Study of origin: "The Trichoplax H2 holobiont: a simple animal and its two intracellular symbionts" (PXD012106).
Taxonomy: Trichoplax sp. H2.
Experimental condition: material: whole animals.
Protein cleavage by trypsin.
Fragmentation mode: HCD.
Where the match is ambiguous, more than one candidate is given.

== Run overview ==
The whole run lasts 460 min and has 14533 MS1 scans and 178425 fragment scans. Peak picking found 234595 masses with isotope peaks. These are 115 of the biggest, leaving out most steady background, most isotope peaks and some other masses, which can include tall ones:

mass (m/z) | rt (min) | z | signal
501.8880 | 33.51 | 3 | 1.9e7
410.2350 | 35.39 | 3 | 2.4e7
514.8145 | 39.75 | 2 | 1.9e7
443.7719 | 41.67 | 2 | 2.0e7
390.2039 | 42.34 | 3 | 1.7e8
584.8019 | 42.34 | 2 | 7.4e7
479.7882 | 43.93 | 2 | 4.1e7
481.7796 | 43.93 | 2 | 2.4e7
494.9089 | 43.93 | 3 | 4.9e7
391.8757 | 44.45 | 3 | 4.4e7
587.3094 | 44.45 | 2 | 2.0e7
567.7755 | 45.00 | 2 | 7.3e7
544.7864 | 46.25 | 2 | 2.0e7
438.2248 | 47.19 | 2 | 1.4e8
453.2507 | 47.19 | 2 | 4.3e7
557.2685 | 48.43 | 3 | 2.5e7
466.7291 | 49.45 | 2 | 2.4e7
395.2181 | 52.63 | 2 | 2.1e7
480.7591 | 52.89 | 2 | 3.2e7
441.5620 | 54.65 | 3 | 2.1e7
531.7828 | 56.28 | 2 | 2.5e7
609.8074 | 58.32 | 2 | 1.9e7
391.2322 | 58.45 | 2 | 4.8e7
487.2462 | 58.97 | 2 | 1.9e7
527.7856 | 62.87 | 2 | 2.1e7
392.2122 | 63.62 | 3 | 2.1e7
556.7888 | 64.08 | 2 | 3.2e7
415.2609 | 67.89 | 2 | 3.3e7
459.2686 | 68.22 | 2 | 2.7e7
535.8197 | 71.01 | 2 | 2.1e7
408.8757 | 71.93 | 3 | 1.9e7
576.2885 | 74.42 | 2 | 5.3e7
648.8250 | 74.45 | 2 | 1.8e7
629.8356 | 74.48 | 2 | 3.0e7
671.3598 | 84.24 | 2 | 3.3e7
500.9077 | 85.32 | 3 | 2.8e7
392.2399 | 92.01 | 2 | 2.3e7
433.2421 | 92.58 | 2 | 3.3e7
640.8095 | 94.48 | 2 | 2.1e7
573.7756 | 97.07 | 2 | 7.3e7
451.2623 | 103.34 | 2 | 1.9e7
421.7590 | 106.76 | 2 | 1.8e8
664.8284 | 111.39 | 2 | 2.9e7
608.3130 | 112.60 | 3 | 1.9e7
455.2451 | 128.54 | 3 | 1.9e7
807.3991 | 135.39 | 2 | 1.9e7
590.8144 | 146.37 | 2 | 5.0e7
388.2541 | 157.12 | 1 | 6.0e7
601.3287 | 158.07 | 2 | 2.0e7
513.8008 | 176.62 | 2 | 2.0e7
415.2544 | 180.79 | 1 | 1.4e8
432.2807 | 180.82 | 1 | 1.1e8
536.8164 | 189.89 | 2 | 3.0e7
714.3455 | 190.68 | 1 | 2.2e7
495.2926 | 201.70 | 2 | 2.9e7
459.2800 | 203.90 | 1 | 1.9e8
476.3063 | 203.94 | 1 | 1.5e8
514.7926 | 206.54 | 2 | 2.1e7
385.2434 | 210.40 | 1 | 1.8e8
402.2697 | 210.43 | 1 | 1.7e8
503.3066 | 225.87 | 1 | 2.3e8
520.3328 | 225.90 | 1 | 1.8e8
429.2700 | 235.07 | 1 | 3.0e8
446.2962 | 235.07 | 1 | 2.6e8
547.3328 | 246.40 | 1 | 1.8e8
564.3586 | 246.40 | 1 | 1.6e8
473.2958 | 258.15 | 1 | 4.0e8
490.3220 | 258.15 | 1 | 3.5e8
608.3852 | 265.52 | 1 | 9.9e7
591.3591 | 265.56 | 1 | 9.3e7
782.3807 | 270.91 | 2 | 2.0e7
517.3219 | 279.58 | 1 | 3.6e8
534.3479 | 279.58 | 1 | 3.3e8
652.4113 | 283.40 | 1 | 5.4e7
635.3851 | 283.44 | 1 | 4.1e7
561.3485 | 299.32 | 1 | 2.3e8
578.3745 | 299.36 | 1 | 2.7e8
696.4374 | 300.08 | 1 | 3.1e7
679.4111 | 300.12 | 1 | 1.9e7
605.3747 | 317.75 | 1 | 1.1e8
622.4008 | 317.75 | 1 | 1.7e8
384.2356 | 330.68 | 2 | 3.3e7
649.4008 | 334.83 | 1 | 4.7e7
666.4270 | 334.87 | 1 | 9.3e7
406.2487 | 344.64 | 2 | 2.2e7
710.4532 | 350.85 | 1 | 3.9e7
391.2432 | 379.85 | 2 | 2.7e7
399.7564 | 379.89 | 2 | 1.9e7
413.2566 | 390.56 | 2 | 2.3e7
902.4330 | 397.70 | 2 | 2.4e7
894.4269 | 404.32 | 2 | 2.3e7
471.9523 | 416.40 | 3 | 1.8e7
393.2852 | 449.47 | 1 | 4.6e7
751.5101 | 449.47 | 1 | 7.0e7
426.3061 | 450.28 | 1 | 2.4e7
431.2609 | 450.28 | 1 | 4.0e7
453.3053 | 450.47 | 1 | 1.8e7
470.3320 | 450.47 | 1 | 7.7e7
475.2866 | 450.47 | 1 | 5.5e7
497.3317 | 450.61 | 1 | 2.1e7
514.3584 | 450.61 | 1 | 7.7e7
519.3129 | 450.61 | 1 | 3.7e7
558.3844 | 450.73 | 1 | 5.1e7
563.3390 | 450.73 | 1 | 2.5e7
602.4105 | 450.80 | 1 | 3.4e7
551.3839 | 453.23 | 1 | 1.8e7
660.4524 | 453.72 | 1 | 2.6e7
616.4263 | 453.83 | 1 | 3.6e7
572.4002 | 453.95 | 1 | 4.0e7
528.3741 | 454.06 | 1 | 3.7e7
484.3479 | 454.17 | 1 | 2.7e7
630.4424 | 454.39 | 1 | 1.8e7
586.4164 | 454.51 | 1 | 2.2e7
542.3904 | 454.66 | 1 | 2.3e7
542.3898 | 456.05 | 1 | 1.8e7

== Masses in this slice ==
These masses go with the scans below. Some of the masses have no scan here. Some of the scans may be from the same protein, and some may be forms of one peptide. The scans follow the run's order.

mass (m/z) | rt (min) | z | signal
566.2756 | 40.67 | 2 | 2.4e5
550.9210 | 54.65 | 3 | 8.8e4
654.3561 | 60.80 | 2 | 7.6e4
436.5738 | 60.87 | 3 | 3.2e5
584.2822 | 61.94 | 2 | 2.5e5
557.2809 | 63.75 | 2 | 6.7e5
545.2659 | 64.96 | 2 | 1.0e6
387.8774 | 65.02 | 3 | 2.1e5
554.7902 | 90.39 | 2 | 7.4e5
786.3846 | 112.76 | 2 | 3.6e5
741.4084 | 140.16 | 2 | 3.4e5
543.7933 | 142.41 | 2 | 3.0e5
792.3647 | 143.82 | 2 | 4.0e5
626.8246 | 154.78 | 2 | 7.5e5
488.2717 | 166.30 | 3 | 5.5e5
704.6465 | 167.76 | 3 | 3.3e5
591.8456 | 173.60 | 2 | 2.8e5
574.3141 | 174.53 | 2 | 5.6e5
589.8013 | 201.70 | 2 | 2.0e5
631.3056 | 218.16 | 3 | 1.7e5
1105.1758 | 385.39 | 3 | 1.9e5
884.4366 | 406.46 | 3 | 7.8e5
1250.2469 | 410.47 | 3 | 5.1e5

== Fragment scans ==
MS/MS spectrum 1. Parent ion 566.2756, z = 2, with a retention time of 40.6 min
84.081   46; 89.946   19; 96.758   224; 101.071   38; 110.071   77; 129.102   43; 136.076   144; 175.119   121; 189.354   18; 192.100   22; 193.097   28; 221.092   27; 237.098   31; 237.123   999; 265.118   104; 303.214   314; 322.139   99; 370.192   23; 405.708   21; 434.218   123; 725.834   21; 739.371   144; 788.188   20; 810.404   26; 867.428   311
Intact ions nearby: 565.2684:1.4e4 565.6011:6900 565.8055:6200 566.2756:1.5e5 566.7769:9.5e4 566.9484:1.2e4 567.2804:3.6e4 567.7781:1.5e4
Labelled peaks:
  84.081 immonium K-NH3
  136.076 immonium Y
  175.119 y1
  193.097 internal YG-CO
  221.092 internal YG
  237.123 a2
  265.118 b2
  303.214 y2
  322.139 b3
  370.192 y6++
  405.708 y7++
  434.218 y8++
  739.371 y6
  810.404 y7
  867.428 y8
Call: TYGAGTYDKR
Confidence: secure, 99%
Protein: 26S proteasome regulatory subunit 7 (TRIADDRAFT_37893, B3S088, Trichoplax adhaerens)

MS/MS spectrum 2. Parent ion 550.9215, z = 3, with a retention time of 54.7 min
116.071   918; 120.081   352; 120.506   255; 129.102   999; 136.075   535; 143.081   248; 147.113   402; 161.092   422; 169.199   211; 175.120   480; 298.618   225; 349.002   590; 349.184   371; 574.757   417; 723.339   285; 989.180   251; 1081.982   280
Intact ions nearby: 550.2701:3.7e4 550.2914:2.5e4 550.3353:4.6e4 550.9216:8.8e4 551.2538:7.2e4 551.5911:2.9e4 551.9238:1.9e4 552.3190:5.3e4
Labelled peaks: nothing assigned
Call: unassigned

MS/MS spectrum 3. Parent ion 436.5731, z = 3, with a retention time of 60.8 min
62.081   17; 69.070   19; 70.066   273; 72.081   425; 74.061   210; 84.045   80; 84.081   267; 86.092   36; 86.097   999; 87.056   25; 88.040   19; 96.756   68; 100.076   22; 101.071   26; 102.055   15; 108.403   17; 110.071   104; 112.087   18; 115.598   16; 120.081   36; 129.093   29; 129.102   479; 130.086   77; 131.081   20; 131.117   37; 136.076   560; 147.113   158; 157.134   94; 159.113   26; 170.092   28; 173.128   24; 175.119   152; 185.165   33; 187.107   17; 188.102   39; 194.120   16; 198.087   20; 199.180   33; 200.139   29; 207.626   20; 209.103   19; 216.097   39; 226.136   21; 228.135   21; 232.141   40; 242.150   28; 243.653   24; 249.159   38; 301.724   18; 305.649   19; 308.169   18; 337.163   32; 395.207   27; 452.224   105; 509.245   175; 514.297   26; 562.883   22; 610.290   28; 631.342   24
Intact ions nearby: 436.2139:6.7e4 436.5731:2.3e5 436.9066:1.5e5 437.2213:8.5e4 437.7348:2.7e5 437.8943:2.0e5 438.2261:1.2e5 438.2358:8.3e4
Labelled peaks:
  72.081 immonium V
  74.061 immonium T
  84.081 immonium K-NH3
  86.097 immonium L/I
  87.056 immonium N
  112.087 immonium R-NH3
  136.076 immonium Y
  175.119 y1
  188.102 internal NT-CO
  198.087 internal NT-H2O
  200.139 b2
  216.097 internal NT
  232.141 y2
  305.649 y6++
  395.207 y3
  452.224 y4
  509.245 y5
  514.297 b5
  610.290 y6
Call: AKNTVLATGGYGR
Confidence: secure, 99%
Protein: Succinate dehydrogenase [ubiquinone] flavoprotein subunit, mitochondrial (TRIADDRAFT_38520, B3SD21, Trichoplax adhaerens)

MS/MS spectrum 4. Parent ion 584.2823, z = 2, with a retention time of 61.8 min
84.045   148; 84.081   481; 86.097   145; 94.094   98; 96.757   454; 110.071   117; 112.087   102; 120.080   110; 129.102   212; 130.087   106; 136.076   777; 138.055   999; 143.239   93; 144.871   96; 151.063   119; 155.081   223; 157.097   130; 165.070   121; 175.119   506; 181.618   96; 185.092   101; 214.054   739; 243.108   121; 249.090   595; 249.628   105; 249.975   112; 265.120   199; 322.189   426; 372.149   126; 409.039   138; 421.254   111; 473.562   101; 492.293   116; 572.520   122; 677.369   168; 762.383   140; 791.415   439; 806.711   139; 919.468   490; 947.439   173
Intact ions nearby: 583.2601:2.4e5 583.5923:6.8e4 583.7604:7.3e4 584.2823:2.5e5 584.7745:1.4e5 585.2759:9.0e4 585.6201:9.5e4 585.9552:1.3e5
Labelled peaks:
  84.045 immonium Q-NH3
  112.087 immonium R-NH3
  120.080 immonium F
  175.119 y1
  185.092 b2-CH4SO
  249.090 b2
  322.189 y2
  421.254 y3
  492.293 y4
  677.369 y6
  791.415 y7
  919.468 y8
Call: TM[Oxidation]QNNAAVFR
Confidence: secure, 99%
Protein: Succinate dehydrogenase [ubiquinone] flavoprotein subunit, mitochondrial (TRIADDRAFT_38520, B3SD21, Trichoplax adhaerens)

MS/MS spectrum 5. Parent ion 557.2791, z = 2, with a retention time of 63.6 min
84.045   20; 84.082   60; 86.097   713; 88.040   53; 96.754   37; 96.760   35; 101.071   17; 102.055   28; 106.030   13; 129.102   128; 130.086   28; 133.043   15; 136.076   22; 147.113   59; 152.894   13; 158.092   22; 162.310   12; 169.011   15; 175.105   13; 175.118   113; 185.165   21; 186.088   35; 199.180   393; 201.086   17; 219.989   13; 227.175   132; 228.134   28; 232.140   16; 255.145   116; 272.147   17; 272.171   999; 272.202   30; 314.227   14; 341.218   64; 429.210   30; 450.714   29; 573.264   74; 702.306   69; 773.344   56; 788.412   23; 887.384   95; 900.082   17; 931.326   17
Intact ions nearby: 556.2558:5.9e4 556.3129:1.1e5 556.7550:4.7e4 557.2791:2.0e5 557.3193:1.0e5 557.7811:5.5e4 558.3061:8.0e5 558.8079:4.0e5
Labelled peaks:
  84.045 immonium E-H2O
  86.097 immonium L/I
  88.040 immonium D
  102.055 immonium E
  158.092 y1-NH3
  175.118 y1
  186.088 internal NA
  199.180 a2
  201.086 internal AE
  227.175 b2
  228.134 internal IN
  255.145 y2-NH3
  272.171 y2
  341.218 b3
  573.264 y5
  702.306 y6
  773.344 y7
  887.384 y8
Call: IINAEGEDPR
Confidence: secure, 99%
Protein: 26S proteasome regulatory subunit 7 (TRIADDRAFT_37893, B3S088, Trichoplax adhaerens)

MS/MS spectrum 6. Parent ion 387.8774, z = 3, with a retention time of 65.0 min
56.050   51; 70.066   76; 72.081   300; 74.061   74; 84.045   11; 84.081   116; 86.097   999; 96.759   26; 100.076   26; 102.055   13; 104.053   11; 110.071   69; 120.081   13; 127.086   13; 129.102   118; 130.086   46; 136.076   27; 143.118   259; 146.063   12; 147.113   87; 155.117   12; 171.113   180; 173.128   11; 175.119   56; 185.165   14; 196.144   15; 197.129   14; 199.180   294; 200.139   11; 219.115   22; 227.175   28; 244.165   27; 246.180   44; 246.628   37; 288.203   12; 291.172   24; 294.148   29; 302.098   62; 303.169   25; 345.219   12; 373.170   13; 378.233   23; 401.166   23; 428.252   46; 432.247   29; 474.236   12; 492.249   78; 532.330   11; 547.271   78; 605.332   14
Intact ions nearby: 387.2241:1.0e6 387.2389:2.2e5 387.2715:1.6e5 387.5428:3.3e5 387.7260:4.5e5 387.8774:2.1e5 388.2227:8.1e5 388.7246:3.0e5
Labelled peaks: nothing assigned
Call: not identified

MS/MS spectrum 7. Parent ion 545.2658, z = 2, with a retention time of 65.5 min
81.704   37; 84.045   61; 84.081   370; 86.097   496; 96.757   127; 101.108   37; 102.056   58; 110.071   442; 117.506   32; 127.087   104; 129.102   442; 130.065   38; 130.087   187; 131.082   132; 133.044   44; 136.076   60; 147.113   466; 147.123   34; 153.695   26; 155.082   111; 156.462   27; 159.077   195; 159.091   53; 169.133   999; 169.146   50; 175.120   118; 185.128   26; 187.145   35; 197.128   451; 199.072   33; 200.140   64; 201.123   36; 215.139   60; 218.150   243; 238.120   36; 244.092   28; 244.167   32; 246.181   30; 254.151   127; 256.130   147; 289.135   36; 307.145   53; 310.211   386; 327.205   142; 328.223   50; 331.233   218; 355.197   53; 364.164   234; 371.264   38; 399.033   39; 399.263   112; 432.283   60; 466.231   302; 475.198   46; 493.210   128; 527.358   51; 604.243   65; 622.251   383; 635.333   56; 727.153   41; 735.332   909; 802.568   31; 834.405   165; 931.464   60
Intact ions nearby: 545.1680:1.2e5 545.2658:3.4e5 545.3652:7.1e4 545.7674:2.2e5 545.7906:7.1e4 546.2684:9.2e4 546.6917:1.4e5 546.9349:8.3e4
Labelled peaks:
  84.045 immonium E-H2O
  84.081 immonium K-NH3
  86.097 immonium L/I
  101.108 immonium K
  102.056 immonium E
  127.087 internal GP-CO
  129.102 y1-H2O
  130.087 y1-NH3
  131.082 a2
  133.044 immonium C(cam)
  147.113 y1
  155.082 internal GP
  159.077 b2
  169.133 internal PV-CO
  197.128 internal PV
  238.120 b3-H2O
  254.151 internal GPV
  256.130 b3
  289.135 y2-H2O
  307.145 y2
  310.211 internal PVL
  327.205 a4
  355.197 b4
  364.164 y3
  466.231 y8++
  475.198 y4-H2O
  493.210 y4
  604.243 y5-H2O
  622.251 y5
  735.332 y6
  834.405 y7
  931.464 y8
Call: TGPVLEEGC[Carbamidomethyl]K
Confidence: secure, 99%
Protein: Succinate dehydrogenase [ubiquinone] flavoprotein subunit, mitochondrial (TRIADDRAFT_38520, B3SD21, Trichoplax adhaerens)

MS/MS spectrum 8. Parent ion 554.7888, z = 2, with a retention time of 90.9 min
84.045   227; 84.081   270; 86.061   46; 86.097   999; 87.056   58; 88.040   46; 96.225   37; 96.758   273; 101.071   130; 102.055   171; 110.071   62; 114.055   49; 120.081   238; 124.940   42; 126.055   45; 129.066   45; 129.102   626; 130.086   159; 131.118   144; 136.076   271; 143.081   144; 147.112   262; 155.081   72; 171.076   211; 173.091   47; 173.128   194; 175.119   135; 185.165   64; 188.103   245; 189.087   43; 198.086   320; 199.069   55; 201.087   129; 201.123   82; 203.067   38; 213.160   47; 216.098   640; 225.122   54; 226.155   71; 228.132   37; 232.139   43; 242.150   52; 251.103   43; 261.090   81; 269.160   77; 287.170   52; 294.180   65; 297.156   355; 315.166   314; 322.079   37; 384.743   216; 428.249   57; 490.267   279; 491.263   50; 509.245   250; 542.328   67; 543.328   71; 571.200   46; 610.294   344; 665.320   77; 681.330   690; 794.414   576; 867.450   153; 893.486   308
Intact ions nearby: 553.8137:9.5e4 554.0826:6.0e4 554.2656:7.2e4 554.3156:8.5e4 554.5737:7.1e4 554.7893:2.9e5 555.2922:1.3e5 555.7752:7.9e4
Compared with scan 3, this peptide measures about 199.13 Da lighter. Recurring here: that scan's y1, y2, y5 and y6. Shifted by that mass: that scan's b5 to 315.166 (b3 here).
Labelled peaks:
  86.097 immonium L/I
  87.056 a1
  136.076 immonium Y
  155.081 internal AT-H2O
  173.091 internal AT
  173.128 internal TV-CO
  175.119 y1
  185.165 internal VL-CO
  188.103 a2
  198.086 b2-H2O
  199.069 b2-NH3
  201.123 internal TV
  213.160 internal VL
  216.098 b2
  232.139 y2
  287.170 a3
  297.156 b3-H2O
  315.166 b3
  428.249 b4
  509.245 y5
  610.294 y6
  681.330 y7
  794.414 y8
  893.486 y9
Call: NTVLATGGYGR
Confidence: secure, 99%
Protein: Succinate dehydrogenase [ubiquinone] flavoprotein subunit, mitochondrial (TRIADDRAFT_38520, B3SD21, Trichoplax adhaerens)

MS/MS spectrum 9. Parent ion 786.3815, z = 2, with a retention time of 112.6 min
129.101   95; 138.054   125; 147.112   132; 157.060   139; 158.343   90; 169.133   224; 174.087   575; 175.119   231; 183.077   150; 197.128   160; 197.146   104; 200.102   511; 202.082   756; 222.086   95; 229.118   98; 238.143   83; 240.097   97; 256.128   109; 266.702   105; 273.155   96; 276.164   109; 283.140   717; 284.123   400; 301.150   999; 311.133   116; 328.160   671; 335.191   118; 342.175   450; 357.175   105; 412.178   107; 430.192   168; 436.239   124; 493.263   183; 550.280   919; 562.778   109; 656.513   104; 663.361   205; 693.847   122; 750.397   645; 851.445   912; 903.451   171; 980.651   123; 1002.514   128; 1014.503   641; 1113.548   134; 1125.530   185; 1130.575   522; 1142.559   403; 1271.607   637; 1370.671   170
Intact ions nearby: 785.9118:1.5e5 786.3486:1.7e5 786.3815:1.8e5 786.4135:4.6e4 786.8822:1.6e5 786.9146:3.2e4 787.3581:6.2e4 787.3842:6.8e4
Labelled peaks:
  129.101 y1-H2O
  147.112 y1
  174.087 a2
  202.082 b2
  229.118 internal VE
  273.155 a3
  283.140 b3-H2O
  284.123 b3-NH3
  301.150 b3
  335.191 y3
  357.175 internal VEQ
  412.178 b4-H2O
  430.192 b4
  436.239 y4
  493.263 y5
  550.280 y6
  562.778 y11-H2O++
  663.361 y7
  750.397 y8
  851.445 y9
  1014.503 y10
  1125.530 y11-NH3
  1142.559 y11
  1271.607 y12
  1370.671 y13
Call: NSVEQYTSIGGTSTK
Confidence: secure, 99%
Protein: Argininosuccinate lyase (TRIADDRAFT_30108, B3S676, Trichoplax adhaerens)

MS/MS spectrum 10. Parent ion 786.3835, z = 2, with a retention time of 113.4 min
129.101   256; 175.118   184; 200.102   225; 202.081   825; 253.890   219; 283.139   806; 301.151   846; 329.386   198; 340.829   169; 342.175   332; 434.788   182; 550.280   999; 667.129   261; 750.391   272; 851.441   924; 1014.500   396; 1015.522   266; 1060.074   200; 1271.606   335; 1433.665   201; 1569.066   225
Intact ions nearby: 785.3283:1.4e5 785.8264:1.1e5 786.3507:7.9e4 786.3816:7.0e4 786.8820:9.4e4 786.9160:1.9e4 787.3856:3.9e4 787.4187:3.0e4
The same precursor as scan 9. Shared peaks include that scan's b2, b3, y6, y8, y9, y10 and y12.
Labelled peaks:
  129.101 y1-H2O
  202.081 b2
  283.139 b3-H2O
  301.151 b3
  550.280 y6
  750.391 y8
  851.441 y9
  1014.500 y10
  1271.606 y12
Call: NSVEQYTSIGGTSTK
Confidence: probable, 90%
Protein: Argininosuccinate lyase (TRIADDRAFT_30108, B3S676, Trichoplax adhaerens)

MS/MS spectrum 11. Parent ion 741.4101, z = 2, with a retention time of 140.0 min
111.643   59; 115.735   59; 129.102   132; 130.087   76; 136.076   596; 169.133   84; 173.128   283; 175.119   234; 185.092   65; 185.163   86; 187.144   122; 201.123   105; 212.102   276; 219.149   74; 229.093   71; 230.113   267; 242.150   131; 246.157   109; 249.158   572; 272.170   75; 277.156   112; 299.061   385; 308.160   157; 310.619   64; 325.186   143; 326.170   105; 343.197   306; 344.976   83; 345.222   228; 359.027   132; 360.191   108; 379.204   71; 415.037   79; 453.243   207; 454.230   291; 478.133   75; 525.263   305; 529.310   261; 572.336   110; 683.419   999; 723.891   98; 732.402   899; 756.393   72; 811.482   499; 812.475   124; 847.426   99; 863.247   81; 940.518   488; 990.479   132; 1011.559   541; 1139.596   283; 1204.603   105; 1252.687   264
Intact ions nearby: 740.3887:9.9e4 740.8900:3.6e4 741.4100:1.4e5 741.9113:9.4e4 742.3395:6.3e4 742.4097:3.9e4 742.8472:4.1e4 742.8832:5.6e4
Labelled peaks:
  175.119 y1
  212.102 b2-H2O
  230.113 b2
  242.150 internal LQ
  246.157 y2
  325.186 b3-H2O
  326.170 b3-NH3
  343.197 b3
  345.222 y3
  453.243 b4-H2O
  454.230 b4-NH3
  525.263 b5-NH3
  683.419 y6
  732.402 p-H2O++
  811.482 y7
  940.518 y8
  1011.559 y9
  1139.596 y10
  1252.687 y11
Call: QTLQAEQPLQVAR
Confidence: secure, 99%
Protein: 26S proteasome regulatory subunit 7 (TRIADDRAFT_37893, B3S088, Trichoplax adhaerens)

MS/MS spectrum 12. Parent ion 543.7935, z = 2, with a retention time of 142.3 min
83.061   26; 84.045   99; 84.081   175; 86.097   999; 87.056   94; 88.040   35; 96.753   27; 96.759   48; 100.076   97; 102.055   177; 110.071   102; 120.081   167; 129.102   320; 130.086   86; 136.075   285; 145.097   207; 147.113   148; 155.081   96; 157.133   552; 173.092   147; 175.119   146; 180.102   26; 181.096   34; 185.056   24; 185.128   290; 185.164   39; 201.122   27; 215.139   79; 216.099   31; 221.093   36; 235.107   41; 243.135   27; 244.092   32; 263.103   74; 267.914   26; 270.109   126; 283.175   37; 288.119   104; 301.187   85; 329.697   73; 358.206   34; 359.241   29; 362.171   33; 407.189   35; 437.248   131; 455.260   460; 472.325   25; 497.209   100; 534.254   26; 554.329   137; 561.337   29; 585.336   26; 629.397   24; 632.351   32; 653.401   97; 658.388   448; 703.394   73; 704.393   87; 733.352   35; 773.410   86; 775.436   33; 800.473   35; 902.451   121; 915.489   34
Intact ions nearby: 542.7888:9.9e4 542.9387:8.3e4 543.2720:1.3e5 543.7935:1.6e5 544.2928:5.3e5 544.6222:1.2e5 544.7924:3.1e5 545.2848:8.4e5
Labelled peaks:
  84.045 immonium E-H2O
  86.097 immonium L/I
  88.040 immonium D
  102.055 immonium E
  157.133 a2
  175.119 y1
  185.128 b2
  329.697 y6++
  561.337 y5
  658.388 y6
  773.410 y7
  902.451 y8
Call: ALEDPSSIVR
Confidence: secure, 99%
Protein: MMS19 nucleotide excision repair protein (TRIADDRAFT_58598, B3S351, Trichoplax adhaerens)
Probable second peptide in the scan: ATDFVVPGPGK (2+, m/z 544.29): y1 147.113, b2 173.092, b3 288.119, y3 301.187, y4 358.206, y5 455.260, b5 534.254, y6 554.329, y7 653.401, y9 915.489

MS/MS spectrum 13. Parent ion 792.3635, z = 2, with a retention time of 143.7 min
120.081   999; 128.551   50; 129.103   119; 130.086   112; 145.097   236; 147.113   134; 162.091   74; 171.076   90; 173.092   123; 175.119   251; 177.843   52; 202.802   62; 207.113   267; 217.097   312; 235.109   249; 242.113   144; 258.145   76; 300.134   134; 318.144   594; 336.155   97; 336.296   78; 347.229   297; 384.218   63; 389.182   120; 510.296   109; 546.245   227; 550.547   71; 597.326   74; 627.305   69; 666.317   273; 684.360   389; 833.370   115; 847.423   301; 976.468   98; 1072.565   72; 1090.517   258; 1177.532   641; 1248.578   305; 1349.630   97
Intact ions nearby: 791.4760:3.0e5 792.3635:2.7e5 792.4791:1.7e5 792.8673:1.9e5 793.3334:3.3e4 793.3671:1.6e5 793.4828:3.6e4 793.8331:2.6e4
Labelled peaks:
  120.081 immonium F
  129.103 y1-H2O
  130.086 y1-NH3
  145.097 internal TA-CO
  147.113 y1
  173.092 internal TA
  207.113 a2
  217.097 b2-H2O
  235.109 b2
  318.144 b3-H2O
  336.155 b3
  347.229 y3
  389.182 b4-H2O
  510.296 y4
  597.326 y5
  666.317 y12-H2O++
  684.360 y6
  847.423 y7
  976.468 y8
  1090.517 y9
  1177.532 y10
  1248.578 y11
  1349.630 y12
Call: FSTASNEYSSYSLK
Confidence: secure, 99%
Protein: Actin-interacting protein 1 (TRIADDRAFT_57715, B3S078, Trichoplax adhaerens)

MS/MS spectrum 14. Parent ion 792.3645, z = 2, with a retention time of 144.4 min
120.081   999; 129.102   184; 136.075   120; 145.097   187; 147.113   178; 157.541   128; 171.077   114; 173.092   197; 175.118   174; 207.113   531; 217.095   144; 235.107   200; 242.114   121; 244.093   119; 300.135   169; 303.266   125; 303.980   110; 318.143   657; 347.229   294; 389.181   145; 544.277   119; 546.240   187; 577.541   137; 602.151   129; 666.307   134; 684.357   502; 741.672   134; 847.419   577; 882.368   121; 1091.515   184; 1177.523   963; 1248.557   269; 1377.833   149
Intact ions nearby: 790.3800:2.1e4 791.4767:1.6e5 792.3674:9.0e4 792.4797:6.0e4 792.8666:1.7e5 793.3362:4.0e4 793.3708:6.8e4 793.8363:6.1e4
The same precursor as scan 13. The peaks in common include scan 13's b2, y1, y3, y6, y7, y10 and y11.
Labelled peaks:
  120.081 immonium F
  129.102 y1-H2O
  136.075 immonium Y
  145.097 internal TA-CO
  147.113 y1
  173.092 internal TA
  207.113 a2
  217.095 b2-H2O
  235.107 b2
  244.093 internal NE
  318.143 b3-H2O
  347.229 y3
  389.181 b4-H2O
  666.307 y12-H2O++
  684.357 y6
  847.419 y7
  882.368 b8-H2O
  1177.523 y10
  1248.557 y11
Call: FSTASNEYSSYSLK
Confidence: secure, 99%
Protein: Actin-interacting protein 1 (TRIADDRAFT_57715, B3S078, Trichoplax adhaerens)

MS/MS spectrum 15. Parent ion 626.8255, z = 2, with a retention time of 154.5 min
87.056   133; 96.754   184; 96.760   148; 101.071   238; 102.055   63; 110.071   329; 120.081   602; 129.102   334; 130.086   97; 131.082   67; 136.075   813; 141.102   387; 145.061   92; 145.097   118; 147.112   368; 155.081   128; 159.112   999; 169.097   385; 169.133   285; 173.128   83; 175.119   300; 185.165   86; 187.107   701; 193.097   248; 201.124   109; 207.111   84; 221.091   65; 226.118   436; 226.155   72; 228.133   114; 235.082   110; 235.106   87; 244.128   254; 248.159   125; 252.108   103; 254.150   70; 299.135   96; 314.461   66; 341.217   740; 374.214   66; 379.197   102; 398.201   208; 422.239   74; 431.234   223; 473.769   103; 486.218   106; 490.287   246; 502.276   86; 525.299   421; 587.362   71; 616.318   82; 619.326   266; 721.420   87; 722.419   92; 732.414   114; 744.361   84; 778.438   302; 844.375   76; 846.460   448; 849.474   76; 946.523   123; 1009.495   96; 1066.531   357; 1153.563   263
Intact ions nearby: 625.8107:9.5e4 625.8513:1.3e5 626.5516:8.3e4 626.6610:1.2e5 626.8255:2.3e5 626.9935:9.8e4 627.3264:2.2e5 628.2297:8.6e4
Labelled peaks:
  87.056 immonium N
  102.055 immonium E
  129.102 y1-H2O
  130.086 y1-NH3
  136.075 immonium Y
  145.061 internal SG
  147.112 y1
  159.112 a2
  169.097 b2-H2O
  187.107 b2
  193.097 internal GY-CO
  221.091 internal GY
  226.118 b3-H2O
  228.133 internal NL
  244.128 b3
  248.159 y2
  486.218 internal NLEE
  490.287 y4
  616.318 b6-H2O
  619.326 y5
  732.414 y6
  846.460 y7
  1066.531 y9
  1153.563 y10
Call: VSGYNLEEITK
Confidence: secure, 99%
Protein: Actin-interacting protein 1 (TRIADDRAFT_57715, B3S078, Trichoplax adhaerens)

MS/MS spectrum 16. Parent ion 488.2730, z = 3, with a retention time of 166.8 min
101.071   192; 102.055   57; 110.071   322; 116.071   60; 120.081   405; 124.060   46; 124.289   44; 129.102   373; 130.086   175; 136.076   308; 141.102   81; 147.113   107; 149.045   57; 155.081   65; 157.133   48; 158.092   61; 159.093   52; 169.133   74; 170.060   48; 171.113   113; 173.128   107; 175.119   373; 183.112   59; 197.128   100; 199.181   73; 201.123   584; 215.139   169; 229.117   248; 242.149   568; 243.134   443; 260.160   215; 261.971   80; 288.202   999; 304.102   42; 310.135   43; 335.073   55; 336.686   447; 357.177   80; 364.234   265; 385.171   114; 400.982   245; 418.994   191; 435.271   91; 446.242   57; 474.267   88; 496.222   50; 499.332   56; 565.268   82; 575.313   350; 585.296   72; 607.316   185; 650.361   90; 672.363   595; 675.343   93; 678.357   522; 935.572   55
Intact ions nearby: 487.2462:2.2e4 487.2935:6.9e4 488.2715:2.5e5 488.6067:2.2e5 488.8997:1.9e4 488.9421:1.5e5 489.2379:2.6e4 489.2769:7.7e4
Labelled peaks:
  110.071 immonium H
  158.092 y1-NH3
  175.119 y1
  199.181 a2
  201.123 internal DL-CO
  229.117 internal DL
  242.149 internal GAI
  288.202 y2
  336.686 y6++
  357.177 internal N[Deamidated]GAI
  364.234 b3
  385.171 internal PTAD
  435.271 b4
  474.267 y4
  575.313 y5
  607.316 b6
  650.361 a7
  672.363 y6
  678.357 b7
Call: LLHAN[Deamidated]GAIPTADLR
Confidence: probable, 90%
Protein: Succinate dehydrogenase [ubiquinone] flavoprotein subunit, mitochondrial (TRIADDRAFT_38520, B3SD21, Trichoplax adhaerens)

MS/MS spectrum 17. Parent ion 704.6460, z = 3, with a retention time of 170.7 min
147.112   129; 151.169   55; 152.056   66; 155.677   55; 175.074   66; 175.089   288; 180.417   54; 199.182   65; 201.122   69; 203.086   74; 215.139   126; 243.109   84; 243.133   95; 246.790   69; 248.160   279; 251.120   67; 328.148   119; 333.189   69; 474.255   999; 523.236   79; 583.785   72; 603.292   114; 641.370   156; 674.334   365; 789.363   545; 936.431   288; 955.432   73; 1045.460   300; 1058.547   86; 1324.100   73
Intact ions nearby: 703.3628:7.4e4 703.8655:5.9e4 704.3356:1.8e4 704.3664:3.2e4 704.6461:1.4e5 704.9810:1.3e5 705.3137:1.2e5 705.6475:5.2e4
Labelled peaks: nothing assigned
Call: no reliable match

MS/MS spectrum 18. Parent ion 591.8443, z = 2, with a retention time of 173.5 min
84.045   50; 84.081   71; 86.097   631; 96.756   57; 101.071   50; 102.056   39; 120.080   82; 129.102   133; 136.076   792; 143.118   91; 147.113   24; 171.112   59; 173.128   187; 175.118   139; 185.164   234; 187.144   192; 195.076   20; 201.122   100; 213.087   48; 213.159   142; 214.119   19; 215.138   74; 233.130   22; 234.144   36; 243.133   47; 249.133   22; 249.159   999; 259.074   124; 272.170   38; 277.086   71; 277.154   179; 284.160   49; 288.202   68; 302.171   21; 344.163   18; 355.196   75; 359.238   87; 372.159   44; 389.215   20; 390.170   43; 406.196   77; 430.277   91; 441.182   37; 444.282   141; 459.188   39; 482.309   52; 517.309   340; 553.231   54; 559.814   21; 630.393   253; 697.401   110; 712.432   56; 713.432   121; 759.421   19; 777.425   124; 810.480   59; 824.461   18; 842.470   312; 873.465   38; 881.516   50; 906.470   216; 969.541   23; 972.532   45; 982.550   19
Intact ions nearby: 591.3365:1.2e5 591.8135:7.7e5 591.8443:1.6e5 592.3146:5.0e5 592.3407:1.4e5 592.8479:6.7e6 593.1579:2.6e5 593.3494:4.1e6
Labelled peaks:
  86.097 immonium L/I
  173.128 a2
  175.118 y1
  201.122 b2
  272.170 y2
  284.160 b3-H2O
  302.171 b3
  355.196 b4-H2O
  482.309 y4
  697.401 y6
  810.480 y7
  881.516 y8
  982.550 y9
Call: SLTAINTPIPR
Confidence: secure, 99%
Protein: Enoyl reductase (ER) domain-containing protein (TRIADDRAFT_54628, B3RSK2, Trichoplax adhaerens)
Probable second peptide in the scan: YIEM[Oxidation]ISAAIR (2+, m/z 591.81): b2 277.154, y2 288.202, y3 359.238, b3 406.196, y4 430.277, y5 517.309, b4 553.231, y6 630.393, y7 777.425, y8 906.470

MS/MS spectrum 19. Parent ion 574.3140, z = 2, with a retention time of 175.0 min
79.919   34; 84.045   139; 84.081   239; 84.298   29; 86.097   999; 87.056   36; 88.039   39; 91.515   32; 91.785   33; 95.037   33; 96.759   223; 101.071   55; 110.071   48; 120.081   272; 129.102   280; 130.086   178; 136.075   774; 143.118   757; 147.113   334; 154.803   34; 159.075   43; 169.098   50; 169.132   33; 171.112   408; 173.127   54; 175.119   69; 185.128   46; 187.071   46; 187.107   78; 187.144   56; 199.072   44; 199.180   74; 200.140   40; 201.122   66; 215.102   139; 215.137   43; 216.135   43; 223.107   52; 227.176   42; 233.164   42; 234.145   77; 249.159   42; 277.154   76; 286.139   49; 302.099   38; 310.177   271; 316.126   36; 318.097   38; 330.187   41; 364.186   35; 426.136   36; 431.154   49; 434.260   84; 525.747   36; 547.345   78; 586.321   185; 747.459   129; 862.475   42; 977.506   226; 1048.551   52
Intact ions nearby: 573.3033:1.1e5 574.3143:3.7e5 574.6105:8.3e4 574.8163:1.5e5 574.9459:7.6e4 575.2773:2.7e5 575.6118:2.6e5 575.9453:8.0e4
Labelled peaks:
  84.081 immonium K-NH3
  86.097 immonium L/I
  88.039 immonium D
  129.102 y1-H2O
  130.086 y1-NH3
  143.118 a2
  147.113 y1
  159.075 internal AD-CO
  171.112 b2
  173.127 internal SI-CO
  187.071 internal AD
  199.180 internal IL-CO
  201.122 internal SI
  216.135 y2-H2O
  227.176 internal IL
  234.145 y2
  286.139 b3
  302.099 internal ADD
  434.260 y4
  547.345 y5
  747.459 y7
  977.506 y9
  1048.551 y10
Call: VADDSILSLSK
Confidence: secure, 99%
Protein: 26S proteasome regulatory subunit 7 (TRIADDRAFT_37893, B3S088, Trichoplax adhaerens)

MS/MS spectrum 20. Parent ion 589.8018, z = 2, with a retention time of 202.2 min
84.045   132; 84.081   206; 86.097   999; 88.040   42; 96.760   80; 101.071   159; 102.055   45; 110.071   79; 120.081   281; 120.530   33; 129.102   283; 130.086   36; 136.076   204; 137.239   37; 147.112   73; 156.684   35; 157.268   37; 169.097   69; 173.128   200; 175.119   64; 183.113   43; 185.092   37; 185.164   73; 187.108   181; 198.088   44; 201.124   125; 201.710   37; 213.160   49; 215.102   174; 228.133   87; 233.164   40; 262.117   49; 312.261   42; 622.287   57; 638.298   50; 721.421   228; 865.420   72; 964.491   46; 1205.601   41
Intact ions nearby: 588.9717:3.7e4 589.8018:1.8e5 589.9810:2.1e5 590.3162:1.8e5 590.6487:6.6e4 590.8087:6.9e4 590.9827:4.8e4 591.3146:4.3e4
Labelled peaks:
  84.045 immonium Q-NH3
  88.040 a1
  101.071 immonium Q
  136.076 immonium Y
  175.119 y1
  187.108 a2
  215.102 b2
  638.298 y4
  865.420 y6
  964.491 y7
Call: DVVQVWNYR
Confidence: secure, 98%
Protein: Argininosuccinate lyase (TRIADDRAFT_30108, B3S676, Trichoplax adhaerens)

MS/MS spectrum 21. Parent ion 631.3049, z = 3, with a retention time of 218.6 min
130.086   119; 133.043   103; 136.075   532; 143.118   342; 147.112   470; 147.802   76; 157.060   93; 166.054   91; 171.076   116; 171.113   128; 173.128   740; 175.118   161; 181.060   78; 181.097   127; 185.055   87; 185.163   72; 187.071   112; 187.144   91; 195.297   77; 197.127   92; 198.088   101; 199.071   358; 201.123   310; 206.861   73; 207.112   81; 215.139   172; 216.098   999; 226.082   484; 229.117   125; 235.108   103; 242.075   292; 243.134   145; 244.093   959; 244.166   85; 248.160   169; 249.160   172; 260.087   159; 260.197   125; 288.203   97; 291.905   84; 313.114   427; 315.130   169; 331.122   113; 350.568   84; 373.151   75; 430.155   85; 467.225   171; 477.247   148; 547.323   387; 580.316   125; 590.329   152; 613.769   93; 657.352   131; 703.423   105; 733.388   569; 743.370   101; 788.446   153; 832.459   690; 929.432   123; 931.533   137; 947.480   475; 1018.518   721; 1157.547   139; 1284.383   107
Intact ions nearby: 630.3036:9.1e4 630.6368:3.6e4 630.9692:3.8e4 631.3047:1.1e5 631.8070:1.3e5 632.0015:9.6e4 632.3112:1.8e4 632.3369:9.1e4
Labelled peaks: nothing assigned
Call: not identified

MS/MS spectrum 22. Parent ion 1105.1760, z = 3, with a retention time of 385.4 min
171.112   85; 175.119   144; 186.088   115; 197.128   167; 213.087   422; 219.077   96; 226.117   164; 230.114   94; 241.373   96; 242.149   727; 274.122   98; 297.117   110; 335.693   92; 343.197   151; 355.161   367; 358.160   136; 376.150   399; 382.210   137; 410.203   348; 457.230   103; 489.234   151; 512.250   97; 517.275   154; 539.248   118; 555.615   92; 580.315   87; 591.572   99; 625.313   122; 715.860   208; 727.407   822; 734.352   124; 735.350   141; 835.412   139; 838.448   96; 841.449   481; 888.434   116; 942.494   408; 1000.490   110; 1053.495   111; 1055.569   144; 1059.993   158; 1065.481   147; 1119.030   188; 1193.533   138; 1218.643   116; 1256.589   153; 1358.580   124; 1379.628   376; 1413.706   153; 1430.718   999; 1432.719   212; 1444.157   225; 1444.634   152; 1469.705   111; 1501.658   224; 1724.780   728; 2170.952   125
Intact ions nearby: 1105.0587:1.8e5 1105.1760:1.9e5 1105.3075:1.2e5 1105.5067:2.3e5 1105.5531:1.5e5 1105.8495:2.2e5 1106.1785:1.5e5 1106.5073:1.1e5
Labelled peaks:
  175.119 y1
  186.088 internal GAG
  242.149 b3
  410.203 b5-NH3
  539.248 b6-NH3
  735.350 y6
  1059.993 y19-H2O++
  1065.481 y9
  1193.533 y11
  1256.589 y22++
  1379.628 y24++
  1444.157 y25++
  1469.705 y13
  1724.780 y16
Call: AGLANEDMEFVQFHPTGIYGAGC[Carbamidomethyl]LITEGC[Carbamidomethyl]R
Confidence: probable, 90%
Protein: Succinate dehydrogenase [ubiquinone] flavoprotein subunit, mitochondrial (TRIADDRAFT_38520, B3SD21, Trichoplax adhaerens)

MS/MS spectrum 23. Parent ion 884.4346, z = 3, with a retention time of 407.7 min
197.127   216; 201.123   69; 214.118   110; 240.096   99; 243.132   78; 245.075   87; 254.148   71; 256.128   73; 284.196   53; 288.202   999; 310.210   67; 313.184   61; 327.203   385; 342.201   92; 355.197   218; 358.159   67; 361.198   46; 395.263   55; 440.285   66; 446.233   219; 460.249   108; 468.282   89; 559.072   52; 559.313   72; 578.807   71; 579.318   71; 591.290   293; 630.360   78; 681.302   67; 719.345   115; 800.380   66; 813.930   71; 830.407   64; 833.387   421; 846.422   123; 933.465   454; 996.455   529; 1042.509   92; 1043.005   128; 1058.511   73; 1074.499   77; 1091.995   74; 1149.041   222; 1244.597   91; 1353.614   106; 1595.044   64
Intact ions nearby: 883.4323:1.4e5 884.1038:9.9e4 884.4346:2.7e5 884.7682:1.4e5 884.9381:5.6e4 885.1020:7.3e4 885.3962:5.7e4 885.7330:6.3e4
Labelled peaks:
  197.127 internal PV
  243.132 internal LE
  245.075 internal DE
  254.148 internal GPV
  256.128 b3
  288.202 y2
  310.210 internal PVL
  327.203 a4
  342.201 internal VLE
  355.197 b4
  358.159 internal IDE
  440.285 a5
  460.249 y4
  468.282 b5
  579.318 b6-H2O
  591.290 y5
  719.345 y6
  833.387 y7
  996.455 y8
  1353.614 y11
Call: TGPVLEEGC[Carbamidomethyl]KLIDEIYNQMGDIR picked at isotope +1
Confidence: probable, 90%
Protein: Succinate dehydrogenase [ubiquinone] flavoprotein subunit, mitochondrial (TRIADDRAFT_38520, B3SD21, Trichoplax adhaerens)

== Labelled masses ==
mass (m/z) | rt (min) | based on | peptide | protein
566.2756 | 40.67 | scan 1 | TYGAGTYDKR | 26S proteasome regulatory subunit 7 (B3S088)
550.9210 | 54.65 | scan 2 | not assigned | -
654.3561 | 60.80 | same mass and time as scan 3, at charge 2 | AKNTVLATGGYGR | Succinate dehydrogenase [ubiquinone] flavoprotein subunit, mitochondrial (B3SD21)
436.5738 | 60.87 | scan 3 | AKNTVLATGGYGR | Succinate dehydrogenase [ubiquinone] flavoprotein subunit, mitochondrial (B3SD21)
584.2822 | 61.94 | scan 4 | TM[Oxidation]QNNAAVFR | Succinate dehydrogenase [ubiquinone] flavoprotein subunit, mitochondrial (B3SD21)
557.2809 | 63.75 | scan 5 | IINAEGEDPR | 26S proteasome regulatory subunit 7 (B3S088)
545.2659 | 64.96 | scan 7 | TGPVLEEGC[Carbamidomethyl]K | Succinate dehydrogenase [ubiquinone] flavoprotein subunit, mitochondrial (B3SD21)
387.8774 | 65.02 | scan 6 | not assigned | -
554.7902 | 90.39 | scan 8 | NTVLATGGYGR | Succinate dehydrogenase [ubiquinone] flavoprotein subunit, mitochondrial (B3SD21)
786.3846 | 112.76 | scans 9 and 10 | NSVEQYTSIGGTSTK | Argininosuccinate lyase (B3S676)
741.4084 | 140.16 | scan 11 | QTLQAEQPLQVAR | 26S proteasome regulatory subunit 7 (B3S088)
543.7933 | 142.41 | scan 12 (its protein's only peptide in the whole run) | ALEDPSSIVR | MMS19 nucleotide excision repair protein (B3S351) (rests on one peptide)
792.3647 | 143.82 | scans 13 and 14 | FSTASNEYSSYSLK | Actin-interacting protein 1 (B3S078)
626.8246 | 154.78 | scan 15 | VSGYNLEEITK | Actin-interacting protein 1 (B3S078)
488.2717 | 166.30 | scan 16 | LLHAN[Deamidated]GAIPTADLR | Succinate dehydrogenase [ubiquinone] flavoprotein subunit, mitochondrial (B3SD21)
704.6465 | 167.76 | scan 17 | not assigned | -
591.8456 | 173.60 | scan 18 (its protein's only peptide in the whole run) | SLTAINTPIPR | Enoyl reductase (ER) domain-containing protein (B3RSK2) (rests on one peptide)
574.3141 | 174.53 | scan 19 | VADDSILSLSK | 26S proteasome regulatory subunit 7 (B3S088)
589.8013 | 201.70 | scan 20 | DVVQVWNYR | Argininosuccinate lyase (B3S676)
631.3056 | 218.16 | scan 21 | not assigned | -
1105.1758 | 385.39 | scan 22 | AGLANEDMEFVQFHPTGIYGAGC[Carbamidomethyl]LITEGC[Carbamidomethyl]R | Succinate dehydrogenase [ubiquinone] flavoprotein subunit, mitochondrial (B3SD21)
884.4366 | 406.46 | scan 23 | TGPVLEEGC[Carbamidomethyl]KLIDEIYNQMGDIR picked at isotope +1 | Succinate dehydrogenase [ubiquinone] flavoprotein subunit, mitochondrial (B3SD21)
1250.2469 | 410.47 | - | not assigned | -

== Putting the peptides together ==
- Scans 1, 5, 11 and 19: 4 peptides of 26S proteasome regulatory subunit 7 (TRIADDRAFT_37893, B3S088, Trichoplax adhaerens). These scans cover residues 36-45, 48-58, 86-98 and 102-111 of its 434 residues.
- Scans 3, 4, 7, 8, 16, 22 and 23: 7 peptides of Succinate dehydrogenase [ubiquinone] flavoprotein subunit, mitochondrial (TRIADDRAFT_38520, B3SD21, Trichoplax adhaerens). These scans cover residues 172-184, 206-235, 423-436 and 442-474 of its 588 residues.
- Scans 9, 10 and 20: 2 peptides of Argininosuccinate lyase (TRIADDRAFT_30108, B3S676, Trichoplax adhaerens). These scans cover residues 420-443 of its 466 residues.
- Scans 13, 14 and 15: 2 peptides of Actin-interacting protein 1 (TRIADDRAFT_57715, B3S078, Trichoplax adhaerens). These scans cover residues 20-33 and 102-112 of its 231 residues.